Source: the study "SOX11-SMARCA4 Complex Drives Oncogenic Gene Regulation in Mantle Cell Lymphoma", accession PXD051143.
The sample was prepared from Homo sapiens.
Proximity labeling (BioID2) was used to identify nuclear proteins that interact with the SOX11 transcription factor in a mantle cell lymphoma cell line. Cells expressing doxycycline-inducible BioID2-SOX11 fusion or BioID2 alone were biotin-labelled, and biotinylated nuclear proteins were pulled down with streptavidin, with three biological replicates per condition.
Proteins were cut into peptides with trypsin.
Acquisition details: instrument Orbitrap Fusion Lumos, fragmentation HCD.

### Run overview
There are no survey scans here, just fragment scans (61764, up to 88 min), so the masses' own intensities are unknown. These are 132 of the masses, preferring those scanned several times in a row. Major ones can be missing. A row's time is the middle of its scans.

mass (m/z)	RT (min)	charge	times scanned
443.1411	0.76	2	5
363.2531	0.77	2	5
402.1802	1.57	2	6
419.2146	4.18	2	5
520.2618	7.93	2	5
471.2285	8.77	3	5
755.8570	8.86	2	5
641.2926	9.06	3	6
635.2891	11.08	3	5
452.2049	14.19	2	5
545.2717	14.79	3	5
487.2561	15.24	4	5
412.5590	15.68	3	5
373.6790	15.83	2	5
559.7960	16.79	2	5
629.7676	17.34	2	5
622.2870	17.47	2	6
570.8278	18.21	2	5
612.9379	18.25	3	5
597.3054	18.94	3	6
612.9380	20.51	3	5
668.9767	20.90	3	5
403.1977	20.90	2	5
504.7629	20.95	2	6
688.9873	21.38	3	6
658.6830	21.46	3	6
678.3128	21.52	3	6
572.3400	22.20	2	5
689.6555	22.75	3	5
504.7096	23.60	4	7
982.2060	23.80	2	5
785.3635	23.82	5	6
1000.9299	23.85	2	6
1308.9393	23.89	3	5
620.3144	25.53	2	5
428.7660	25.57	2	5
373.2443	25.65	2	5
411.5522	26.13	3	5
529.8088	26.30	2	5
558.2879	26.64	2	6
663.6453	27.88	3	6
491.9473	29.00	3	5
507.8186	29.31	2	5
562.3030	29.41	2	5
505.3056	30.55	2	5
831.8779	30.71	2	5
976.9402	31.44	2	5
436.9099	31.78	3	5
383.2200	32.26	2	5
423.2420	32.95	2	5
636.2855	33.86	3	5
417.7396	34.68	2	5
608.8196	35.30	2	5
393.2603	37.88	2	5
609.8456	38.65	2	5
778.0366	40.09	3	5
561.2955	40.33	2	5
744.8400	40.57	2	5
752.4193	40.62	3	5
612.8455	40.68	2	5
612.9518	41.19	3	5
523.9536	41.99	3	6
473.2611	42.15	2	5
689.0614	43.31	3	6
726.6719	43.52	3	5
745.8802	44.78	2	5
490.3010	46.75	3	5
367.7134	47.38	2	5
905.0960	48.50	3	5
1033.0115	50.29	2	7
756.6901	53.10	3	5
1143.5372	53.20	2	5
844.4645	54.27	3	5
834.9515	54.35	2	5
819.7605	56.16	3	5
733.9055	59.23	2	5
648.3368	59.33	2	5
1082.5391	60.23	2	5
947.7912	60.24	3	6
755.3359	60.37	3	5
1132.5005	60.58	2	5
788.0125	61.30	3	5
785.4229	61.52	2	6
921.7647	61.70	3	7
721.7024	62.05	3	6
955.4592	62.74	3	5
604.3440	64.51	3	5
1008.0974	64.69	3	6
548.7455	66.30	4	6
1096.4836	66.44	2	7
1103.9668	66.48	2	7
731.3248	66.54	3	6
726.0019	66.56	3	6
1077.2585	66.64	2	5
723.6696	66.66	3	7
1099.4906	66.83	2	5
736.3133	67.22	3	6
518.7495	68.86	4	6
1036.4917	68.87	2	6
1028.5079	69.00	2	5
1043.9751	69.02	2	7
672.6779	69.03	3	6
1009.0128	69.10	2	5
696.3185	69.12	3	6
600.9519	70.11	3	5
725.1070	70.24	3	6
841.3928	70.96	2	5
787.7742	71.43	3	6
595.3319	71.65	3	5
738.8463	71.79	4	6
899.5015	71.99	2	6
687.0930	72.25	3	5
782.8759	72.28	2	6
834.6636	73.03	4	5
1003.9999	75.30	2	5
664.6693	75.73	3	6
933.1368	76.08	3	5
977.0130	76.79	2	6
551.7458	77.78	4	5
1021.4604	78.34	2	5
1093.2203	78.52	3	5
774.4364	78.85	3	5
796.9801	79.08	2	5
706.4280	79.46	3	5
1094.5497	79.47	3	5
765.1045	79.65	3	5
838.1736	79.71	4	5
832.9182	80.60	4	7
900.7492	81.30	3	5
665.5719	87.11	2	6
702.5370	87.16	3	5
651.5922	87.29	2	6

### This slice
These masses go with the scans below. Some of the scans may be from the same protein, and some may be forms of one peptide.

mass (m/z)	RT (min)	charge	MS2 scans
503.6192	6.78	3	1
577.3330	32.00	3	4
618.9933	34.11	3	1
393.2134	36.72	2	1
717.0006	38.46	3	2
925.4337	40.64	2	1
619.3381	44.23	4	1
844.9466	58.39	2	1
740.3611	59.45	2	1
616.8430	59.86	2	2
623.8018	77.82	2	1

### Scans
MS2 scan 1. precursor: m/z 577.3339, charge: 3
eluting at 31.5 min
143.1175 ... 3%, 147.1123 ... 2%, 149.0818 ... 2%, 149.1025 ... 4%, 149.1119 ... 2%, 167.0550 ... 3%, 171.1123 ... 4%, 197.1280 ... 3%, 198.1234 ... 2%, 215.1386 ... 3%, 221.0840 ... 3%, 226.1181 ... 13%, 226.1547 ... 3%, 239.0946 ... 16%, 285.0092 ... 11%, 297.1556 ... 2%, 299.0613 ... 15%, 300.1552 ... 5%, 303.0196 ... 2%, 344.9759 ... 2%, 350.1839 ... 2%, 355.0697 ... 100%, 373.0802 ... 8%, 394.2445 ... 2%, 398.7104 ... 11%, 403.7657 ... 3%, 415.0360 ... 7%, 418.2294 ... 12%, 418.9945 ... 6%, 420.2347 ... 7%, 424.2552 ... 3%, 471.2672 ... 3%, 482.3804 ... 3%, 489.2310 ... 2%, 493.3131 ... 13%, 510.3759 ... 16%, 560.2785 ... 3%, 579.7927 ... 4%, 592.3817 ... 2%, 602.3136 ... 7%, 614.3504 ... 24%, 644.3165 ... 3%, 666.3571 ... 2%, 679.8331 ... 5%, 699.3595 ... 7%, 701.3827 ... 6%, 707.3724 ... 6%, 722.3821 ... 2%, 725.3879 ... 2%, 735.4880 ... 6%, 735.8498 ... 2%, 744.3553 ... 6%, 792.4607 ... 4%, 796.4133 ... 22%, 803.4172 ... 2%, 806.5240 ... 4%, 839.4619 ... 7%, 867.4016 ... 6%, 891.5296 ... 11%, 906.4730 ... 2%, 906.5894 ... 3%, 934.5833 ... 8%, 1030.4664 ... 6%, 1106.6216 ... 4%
Top hit: GLEVPKPAVPQPVPSSK
Assignment confidence: near certain, 99%
Marked peaks: a2 = 143.1175, y1 = 147.1123, b2 = 171.1123, b3 = 300.1552, y4 = 418.2294, y8++ = 420.2347, y6 = 614.3504, y7-NH3 = 725.3879, b8 = 792.4607, y8 = 839.4619, b9 = 891.5296, y11 = 1106.6216
Likely interfering peptide: KSSGEIVYC(+57.02)GQVFEK (3+, m/z 577.62): b5 = 489.2310, b6 = 602.3136, b7 = 701.3827, y6 = 707.3724, y7 = 867.4016, y8 = 1030.4664

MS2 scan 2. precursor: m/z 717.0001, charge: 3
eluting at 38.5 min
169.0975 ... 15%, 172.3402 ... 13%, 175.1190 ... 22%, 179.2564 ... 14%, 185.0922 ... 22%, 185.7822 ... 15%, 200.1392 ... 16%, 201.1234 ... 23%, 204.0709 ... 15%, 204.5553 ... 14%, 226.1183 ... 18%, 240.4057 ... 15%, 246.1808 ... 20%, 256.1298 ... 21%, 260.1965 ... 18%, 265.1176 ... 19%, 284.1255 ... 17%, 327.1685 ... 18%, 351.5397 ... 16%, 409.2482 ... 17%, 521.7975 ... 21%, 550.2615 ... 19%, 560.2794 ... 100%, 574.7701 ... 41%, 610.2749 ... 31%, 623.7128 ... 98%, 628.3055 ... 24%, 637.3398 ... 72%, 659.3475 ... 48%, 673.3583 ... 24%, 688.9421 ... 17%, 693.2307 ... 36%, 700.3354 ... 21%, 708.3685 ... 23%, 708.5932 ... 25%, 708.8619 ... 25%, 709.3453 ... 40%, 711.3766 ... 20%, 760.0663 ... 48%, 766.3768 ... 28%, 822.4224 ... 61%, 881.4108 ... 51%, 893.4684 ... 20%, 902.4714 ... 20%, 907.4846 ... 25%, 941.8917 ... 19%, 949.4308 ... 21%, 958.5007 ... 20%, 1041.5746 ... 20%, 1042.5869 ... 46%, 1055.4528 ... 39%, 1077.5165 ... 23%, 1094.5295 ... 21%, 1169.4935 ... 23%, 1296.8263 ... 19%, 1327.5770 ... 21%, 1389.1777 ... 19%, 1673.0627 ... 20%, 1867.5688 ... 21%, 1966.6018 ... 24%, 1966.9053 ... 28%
Top hit: QAHLC(+57.02)VLASNC(+71.04)DEPMYVK
Assignment confidence: very likely, 90%
Marked peaks: y2 = 246.1808, y3 = 409.2482, b5 = 610.2749, y5 = 637.3398, b6 = 709.3453, y6 = 766.3768, b7 = 822.4224, y7 = 881.4108, b8 = 893.4684, y8 = 1055.4528, b10-NH3 = 1077.5165, b10 = 1094.5295, y9 = 1169.4935, y11 = 1327.5770

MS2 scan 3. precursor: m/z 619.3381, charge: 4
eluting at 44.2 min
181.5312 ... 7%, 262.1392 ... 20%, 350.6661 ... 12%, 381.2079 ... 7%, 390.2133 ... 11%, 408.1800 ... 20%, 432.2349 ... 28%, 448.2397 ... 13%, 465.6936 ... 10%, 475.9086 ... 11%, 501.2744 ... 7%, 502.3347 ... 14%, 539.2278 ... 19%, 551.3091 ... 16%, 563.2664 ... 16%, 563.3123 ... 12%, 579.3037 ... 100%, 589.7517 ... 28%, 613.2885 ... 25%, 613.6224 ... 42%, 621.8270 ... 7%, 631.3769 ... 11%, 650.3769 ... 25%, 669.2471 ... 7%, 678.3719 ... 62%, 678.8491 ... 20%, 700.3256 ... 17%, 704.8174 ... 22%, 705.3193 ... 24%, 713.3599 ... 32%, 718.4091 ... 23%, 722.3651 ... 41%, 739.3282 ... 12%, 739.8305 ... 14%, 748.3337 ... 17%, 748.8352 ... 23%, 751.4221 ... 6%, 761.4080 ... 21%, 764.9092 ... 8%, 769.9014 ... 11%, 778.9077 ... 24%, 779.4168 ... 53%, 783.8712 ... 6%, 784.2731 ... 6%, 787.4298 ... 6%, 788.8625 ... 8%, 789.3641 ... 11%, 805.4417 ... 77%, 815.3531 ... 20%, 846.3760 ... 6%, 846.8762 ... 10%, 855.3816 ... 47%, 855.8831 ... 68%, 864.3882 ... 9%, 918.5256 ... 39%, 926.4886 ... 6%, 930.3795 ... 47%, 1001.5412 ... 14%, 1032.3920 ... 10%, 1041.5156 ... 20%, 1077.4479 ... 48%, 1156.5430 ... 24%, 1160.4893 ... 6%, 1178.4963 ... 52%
Top hit: APEKPLHEVPSGNSLLSSETILR
Assignment confidence: very likely, 90%
Marked peaks: b9++ = 501.2744, y4 = 502.3347, y10-NH3++ = 551.3091, b12++ = 621.8270, y5 = 631.3769, b13++ = 678.8491, b14-H2O++ = 713.3599, y6 = 718.4091, b14++ = 722.3651, b15-H2O++ = 769.9014, b15++ = 778.9077, y7-H2O = 787.4298, y7 = 805.4417, y8 = 918.5256, b9 = 1001.5412
Likely interfering peptide: RGFAFVTFDDHDSVDK (3+, m/z 619.29): y2 = 262.1392, b4 = 432.2349, y4 = 448.2397, y5 = 563.2664, b5 = 579.3037, b6 = 678.3719, y6 = 700.3256, b7 = 779.4168, y7 = 815.3531, b8 = 926.4886, y8 = 930.3795, b9 = 1041.5156, y9 = 1077.4479, b10 = 1156.5430, y10 = 1178.4963

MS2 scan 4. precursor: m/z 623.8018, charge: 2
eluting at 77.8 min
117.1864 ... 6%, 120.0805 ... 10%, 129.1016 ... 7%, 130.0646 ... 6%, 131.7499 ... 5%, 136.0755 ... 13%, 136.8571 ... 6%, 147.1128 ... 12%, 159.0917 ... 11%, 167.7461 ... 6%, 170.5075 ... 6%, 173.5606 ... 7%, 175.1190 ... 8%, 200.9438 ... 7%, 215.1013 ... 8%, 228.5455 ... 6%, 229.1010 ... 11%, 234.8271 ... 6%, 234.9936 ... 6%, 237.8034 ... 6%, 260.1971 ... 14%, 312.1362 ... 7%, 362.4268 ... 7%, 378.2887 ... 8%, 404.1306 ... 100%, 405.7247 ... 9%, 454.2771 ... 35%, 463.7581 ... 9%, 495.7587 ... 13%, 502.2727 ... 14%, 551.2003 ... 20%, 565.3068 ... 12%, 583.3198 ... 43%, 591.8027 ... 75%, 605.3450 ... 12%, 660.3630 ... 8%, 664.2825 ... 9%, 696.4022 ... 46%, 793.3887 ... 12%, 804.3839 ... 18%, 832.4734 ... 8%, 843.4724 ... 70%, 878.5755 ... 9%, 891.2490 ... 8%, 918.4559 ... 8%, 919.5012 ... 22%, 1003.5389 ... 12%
Top hit: C(+39.99)IM(+15.99)FLEGHLK
Assignment confidence: likely, 75%
Marked peaks: imm. F = 120.0805, y1-H2O = 129.1016, y1 = 147.1128, a2 = 229.1010, y2 = 260.1971, b3 = 404.1306, y4 = 454.2771, y8-CH4SO++ = 463.7581, y8++ = 495.7587, b4 = 551.2003, y5-H2O = 565.3068, y5 = 583.3198, precursor-CH4SO++ = 591.8027, b5 = 664.2825, y6 = 696.4022, y7 = 843.4724

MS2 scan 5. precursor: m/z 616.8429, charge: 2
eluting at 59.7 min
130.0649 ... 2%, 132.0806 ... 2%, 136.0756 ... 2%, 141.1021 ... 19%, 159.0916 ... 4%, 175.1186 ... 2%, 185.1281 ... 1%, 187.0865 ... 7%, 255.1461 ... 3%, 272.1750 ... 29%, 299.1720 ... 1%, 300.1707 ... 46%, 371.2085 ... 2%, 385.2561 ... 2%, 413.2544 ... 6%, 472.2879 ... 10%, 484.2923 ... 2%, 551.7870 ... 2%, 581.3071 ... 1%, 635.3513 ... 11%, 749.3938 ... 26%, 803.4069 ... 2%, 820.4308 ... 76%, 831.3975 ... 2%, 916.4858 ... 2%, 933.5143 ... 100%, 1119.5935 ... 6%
Top hit: LWIANYSLPR
Assignment confidence: near certain, 99%
Marked peaks: imm. Y = 136.0756, imm. W = 159.0916, y1 = 175.1186, internal IA = 185.1281, y2-NH3 = 255.1461, y2 = 272.1750, internal IAN = 299.1720, b2 = 300.1707, internal WIA = 371.2085, y3 = 385.2561, b3 = 413.2544, y4 = 472.2879, b4 = 484.2923, y9-NH3++ = 551.7870, b5-NH3 = 581.3071, y5 = 635.3513, y6 = 749.3938, y7-NH3 = 803.4069, y7 = 820.4308, b7-NH3 = 831.3975, y8-NH3 = 916.4858, y8 = 933.5143, y9 = 1119.5935

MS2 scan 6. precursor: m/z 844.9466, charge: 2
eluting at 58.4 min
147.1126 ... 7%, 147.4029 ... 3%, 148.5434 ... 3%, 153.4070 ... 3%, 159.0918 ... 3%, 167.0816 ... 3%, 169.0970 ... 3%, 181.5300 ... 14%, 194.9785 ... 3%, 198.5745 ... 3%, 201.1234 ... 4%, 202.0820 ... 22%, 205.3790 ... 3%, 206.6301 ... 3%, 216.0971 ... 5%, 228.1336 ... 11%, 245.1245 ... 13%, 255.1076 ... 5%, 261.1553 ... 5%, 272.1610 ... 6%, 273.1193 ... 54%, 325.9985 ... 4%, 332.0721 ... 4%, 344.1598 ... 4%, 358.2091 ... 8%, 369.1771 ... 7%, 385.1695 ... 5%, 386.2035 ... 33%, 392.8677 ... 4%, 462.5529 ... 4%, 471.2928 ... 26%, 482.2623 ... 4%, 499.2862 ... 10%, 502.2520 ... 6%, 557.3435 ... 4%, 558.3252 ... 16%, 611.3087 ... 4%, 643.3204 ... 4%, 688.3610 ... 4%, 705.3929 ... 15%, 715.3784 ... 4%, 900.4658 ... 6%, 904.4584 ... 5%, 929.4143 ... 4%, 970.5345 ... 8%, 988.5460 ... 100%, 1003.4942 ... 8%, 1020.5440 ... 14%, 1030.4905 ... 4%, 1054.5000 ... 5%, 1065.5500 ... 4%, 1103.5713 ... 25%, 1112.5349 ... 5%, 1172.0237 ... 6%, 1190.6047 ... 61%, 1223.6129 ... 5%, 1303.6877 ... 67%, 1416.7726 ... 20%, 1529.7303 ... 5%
Top hit: NSAILSDPSVFSPLNK
Assignment confidence: near certain, 99%
Marked peaks: y1 = 147.1126, internal LS = 201.1234, b2 = 202.0820, internal LN = 228.1336, a3 = 245.1245, b3-H2O = 255.1076, y2 = 261.1553, internal SAI = 272.1610, b3 = 273.1193, a4 = 358.2091, b4-NH3 = 369.1771, b4 = 386.2035, y4 = 471.2928, b5-NH3 = 482.2623, b5 = 499.2862, y5 = 558.3252, y6-NH3 = 688.3610, y6 = 705.3929, y9-H2O = 970.5345, y9 = 988.5460, y10 = 1103.5713, y11 = 1190.6047, y12 = 1303.6877, y13 = 1416.7726

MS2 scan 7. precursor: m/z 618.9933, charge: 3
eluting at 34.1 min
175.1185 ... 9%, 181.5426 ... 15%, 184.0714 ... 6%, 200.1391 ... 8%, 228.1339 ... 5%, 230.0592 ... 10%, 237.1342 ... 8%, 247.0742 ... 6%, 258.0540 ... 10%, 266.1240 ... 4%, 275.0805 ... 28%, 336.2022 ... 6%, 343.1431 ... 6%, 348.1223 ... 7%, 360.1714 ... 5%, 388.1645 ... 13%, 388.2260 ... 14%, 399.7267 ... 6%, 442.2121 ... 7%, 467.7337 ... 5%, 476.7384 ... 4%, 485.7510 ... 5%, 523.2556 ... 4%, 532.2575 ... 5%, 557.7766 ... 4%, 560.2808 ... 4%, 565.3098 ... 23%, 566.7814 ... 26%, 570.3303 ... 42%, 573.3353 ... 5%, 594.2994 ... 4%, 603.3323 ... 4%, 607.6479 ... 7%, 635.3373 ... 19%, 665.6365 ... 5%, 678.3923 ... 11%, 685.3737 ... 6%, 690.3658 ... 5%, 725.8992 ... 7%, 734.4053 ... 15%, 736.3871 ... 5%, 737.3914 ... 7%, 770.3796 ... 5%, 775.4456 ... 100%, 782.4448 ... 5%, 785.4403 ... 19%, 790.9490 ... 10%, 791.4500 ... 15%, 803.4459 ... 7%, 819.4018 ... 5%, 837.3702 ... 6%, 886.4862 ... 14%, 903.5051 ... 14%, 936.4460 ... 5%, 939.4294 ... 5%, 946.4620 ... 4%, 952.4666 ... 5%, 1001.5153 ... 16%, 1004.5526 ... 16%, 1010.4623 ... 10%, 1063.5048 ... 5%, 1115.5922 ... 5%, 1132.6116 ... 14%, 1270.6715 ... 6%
Top hit: C(+57.02)NIVVHQTQPLYNIR
Assignment confidence: near certain, 99%
Marked peaks: y1 = 175.1185, internal NI-CO = 200.1391, internal NI = 228.1339, internal VH = 237.1342, b2-NH3 = 258.0540, internal HQ = 266.1240, b2 = 275.0805, internal VVH = 336.2022, a3 = 360.1714, b3 = 388.1645, y6++ = 388.2260, b8-H2O++ = 467.7337, b8++ = 476.7384, b9-NH3++ = 532.2575, y4 = 565.3098, y10++ = 635.3373, y5 = 678.3923, y12-NH3++ = 725.8992, y12++ = 734.4053, y6 = 775.4456, y13++ = 790.9490, y13++ isotope = 791.4500, y7 = 903.5051, b8 = 952.4666, y8 = 1004.5526, b9-NH3 = 1063.5048, y9-NH3 = 1115.5922, y9 = 1132.6116

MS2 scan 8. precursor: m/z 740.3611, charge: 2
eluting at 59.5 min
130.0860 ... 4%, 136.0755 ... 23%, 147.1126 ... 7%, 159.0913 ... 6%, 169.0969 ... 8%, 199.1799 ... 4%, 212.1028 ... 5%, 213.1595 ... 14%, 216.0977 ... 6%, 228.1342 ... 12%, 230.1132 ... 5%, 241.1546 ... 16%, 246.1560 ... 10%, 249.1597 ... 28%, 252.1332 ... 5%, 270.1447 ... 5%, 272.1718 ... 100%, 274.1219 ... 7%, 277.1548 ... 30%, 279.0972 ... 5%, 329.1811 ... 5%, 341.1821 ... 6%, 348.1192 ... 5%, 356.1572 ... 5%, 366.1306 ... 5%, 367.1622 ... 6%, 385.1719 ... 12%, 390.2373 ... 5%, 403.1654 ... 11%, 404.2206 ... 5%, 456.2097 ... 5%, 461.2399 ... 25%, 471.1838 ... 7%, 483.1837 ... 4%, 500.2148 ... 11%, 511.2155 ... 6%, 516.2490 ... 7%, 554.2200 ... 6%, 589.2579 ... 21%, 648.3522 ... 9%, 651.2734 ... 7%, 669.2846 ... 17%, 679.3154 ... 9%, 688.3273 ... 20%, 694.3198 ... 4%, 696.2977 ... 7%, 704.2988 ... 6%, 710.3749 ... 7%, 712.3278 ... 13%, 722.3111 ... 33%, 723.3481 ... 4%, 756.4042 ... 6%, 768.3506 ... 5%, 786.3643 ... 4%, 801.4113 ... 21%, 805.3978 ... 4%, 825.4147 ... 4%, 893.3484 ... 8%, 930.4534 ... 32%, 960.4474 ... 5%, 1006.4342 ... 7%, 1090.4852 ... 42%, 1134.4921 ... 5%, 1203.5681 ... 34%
Top hit: YLLC(+57.02)ELVSDDPR
Assignment confidence: near certain, 99%
Marked peaks: imm. Y = 136.0755, internal LV = 213.1595, a2 = 249.1597, y2 = 272.1718, internal LC(+57.02) = 274.1219, b2 = 277.1548, b3 = 390.2373, internal LC(+57.02)E = 403.1654, internal LLC(+57.02)E = 516.2490, y5 = 589.2579, b5 = 679.3154, y6 = 688.3273, y7 = 801.4113, y8 = 930.4534, y9 = 1090.4852, y10 = 1203.5681

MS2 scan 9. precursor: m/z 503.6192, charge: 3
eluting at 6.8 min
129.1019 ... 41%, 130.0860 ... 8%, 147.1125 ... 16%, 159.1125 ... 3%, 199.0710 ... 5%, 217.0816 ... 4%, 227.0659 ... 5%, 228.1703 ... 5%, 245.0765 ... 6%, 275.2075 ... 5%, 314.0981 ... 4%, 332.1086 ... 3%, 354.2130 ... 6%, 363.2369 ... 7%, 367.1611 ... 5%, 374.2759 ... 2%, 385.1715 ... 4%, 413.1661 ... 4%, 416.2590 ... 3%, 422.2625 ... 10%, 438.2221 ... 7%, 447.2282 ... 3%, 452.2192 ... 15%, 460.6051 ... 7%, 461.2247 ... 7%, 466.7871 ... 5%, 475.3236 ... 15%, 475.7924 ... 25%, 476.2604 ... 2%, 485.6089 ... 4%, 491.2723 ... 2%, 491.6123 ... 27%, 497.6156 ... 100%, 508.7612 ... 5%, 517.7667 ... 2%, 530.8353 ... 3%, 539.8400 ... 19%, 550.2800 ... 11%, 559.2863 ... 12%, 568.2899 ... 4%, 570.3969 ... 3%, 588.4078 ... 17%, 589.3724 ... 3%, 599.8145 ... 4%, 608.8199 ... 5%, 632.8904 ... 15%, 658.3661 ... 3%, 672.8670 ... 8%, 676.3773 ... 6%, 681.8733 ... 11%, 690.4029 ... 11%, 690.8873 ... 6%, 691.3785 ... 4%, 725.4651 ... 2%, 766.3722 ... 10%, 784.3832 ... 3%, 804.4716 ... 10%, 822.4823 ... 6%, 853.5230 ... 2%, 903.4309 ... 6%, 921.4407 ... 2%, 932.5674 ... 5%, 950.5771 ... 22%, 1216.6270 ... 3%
Top hit: EDSVKPGAHLTVKK
Assignment confidence: near certain, 99%
Marked peaks: y1-H2O = 129.1019, y1-NH3 = 130.0860, y1 = 147.1125, a2 = 217.0816, b2-H2O = 227.0659, internal VK = 228.1703, b2 = 245.0765, y2 = 275.2075, b3-H2O = 314.0981, b3 = 332.1086, internal KPGA = 354.2130, y6++ = 363.2369, y3 = 374.2759, b4-H2O = 413.1661, y12+++ = 422.2625, b9-H2O++ = 452.2192, y13+++ = 460.6051, b9++ = 461.2247, y9-H2O++ = 466.7871, y4 = 475.3236, y9++ = 475.7924, internal PGAHL = 476.2604, precursor-H2O+++ = 497.6156, b10-H2O++ = 508.7612, b10++ = 517.7667, y10-H2O++ = 530.8353, y10++ = 539.8400, b11-H2O++ = 559.2863, b11++ = 568.2899, y5-H2O = 570.3969, y5 = 588.4078, y11++ = 589.3724, b12-H2O++ = 608.8199, y12++ = 632.8904, b13-H2O++ = 672.8670, b13++ = 681.8733, y13++ = 690.4029, y6 = 725.4651, b8-H2O = 766.3722, b8 = 784.3832, y8 = 853.5230, b9-H2O = 903.4309, b9 = 921.4407, y9-H2O = 932.5674, y9 = 950.5771, b12-H2O = 1216.6270

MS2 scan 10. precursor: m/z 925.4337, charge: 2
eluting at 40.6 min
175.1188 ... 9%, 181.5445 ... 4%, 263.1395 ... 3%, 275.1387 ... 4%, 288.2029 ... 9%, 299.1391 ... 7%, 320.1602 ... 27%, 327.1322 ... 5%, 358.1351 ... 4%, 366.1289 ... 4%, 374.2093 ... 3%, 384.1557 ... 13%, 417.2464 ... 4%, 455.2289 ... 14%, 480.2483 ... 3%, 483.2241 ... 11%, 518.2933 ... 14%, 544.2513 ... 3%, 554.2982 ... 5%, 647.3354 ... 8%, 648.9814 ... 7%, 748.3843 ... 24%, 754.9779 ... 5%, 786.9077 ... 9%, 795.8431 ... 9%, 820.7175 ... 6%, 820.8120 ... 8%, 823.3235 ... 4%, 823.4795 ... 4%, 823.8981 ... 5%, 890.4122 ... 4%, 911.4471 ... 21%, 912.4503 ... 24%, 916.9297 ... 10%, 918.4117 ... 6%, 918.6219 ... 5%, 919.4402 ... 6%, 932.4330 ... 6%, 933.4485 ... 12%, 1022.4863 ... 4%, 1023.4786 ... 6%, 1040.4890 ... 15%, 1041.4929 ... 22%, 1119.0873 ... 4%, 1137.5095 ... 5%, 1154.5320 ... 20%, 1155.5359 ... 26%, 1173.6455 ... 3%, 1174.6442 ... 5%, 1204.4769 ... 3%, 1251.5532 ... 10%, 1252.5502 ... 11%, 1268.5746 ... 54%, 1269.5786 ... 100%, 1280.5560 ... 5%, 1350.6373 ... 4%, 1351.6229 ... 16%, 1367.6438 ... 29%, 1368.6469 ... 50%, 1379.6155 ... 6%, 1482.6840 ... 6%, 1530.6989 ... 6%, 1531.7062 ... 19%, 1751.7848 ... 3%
Top hit: VGYYVNNEYTETELR
Assignment confidence: near certain, 99%
Marked peaks: y1 = 175.1188, y2 = 288.2029, b3 = 320.1602, internal NNE = 358.1351, internal GYY = 384.1557, y3 = 417.2464, a4 = 455.2289, b4 = 483.2241, y4 = 518.2933, y5 = 647.3354, y6 = 748.3843, y7 = 911.4471, y7 isotope = 912.4503, y8-H2O = 1022.4863, y8 = 1040.4890, y9-NH3 = 1137.5095, y9 = 1154.5320, y9 isotope = 1155.5359, y10-NH3 = 1251.5532, y10-NH3 isotope = 1252.5502, y10 = 1268.5746, y11 = 1367.6438, y12 = 1530.6989

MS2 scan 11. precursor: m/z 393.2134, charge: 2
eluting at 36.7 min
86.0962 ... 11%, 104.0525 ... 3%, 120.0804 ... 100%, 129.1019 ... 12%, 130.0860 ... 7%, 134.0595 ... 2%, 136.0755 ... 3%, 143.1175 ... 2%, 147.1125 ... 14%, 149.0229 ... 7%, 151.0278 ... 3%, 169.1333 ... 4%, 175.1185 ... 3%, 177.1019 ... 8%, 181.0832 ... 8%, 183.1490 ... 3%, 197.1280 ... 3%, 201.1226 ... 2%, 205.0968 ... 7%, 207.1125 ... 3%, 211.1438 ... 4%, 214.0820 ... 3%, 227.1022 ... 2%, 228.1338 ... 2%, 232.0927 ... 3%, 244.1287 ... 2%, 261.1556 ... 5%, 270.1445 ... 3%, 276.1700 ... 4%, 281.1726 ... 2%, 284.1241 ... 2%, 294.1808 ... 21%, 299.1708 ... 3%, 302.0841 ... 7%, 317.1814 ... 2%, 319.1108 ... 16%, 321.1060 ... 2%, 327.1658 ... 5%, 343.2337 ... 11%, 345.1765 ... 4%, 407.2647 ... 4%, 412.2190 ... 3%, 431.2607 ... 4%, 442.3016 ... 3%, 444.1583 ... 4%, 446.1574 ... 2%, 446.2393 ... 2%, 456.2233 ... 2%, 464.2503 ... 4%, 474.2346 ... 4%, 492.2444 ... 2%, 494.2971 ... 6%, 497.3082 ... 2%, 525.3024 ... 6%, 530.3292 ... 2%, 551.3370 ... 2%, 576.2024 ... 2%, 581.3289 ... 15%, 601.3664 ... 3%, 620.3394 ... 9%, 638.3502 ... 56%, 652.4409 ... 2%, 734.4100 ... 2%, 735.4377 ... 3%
Top hit: FGSSLFK
Assignment confidence: near certain, 99%
Marked peaks: imm. L/I = 86.0962, imm. F = 120.0804, y1-H2O = 129.1019, y1-NH3 = 130.0860, y1 = 147.1125, a2 = 177.1019, internal SL = 201.1226, b2 = 205.0968, internal GSS-H2O = 214.0820, internal GSS = 232.0927, y2-H2O = 276.1700, y2 = 294.1808, internal GSSL = 345.1765, y3 = 407.2647, a5 = 464.2503, b5-H2O = 474.2346, b5 = 492.2444, y4 = 494.2971, y5 = 581.3289, y6-H2O = 620.3394, y6 = 638.3502

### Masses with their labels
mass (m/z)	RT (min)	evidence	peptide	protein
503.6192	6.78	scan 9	EDSVKPGAHLTVKK	HNRNPA3
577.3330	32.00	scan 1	GLEVPKPAVPQPVPSSK	PCGF6
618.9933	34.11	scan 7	C(+57.02)NIVVHQTQPLYNIR	PCGF6
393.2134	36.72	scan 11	FGSSLFK	OBI1
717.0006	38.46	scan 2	QAHLC(+57.02)VLASNC(+71.04)DEPMYVK	RPS12
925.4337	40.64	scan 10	VGYYVNNEYTETELR	ASF1A
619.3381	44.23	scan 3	APEKPLHEVPSGNSLLSSETILR	SH3KBP1
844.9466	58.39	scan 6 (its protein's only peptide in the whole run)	NSAILSDPSVFSPLNK	KMT2A (rests on one peptide)
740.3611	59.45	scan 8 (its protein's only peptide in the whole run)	YLLC(+57.02)ELVSDDPR	POP5 (rests on one peptide)
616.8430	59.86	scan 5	LWIANYSLPR	PRPF4
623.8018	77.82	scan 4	C(+39.99)IM(+15.99)FLEGHLK (uncertain)	PRPF4, if the peptide is right

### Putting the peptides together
- Scans 1 and 7: 2 peptides of Polycomb group RING finger protein 6 (PCGF6, Q9BYE7). These scans cover residues 172-186 and 218-234 of its 350 residues.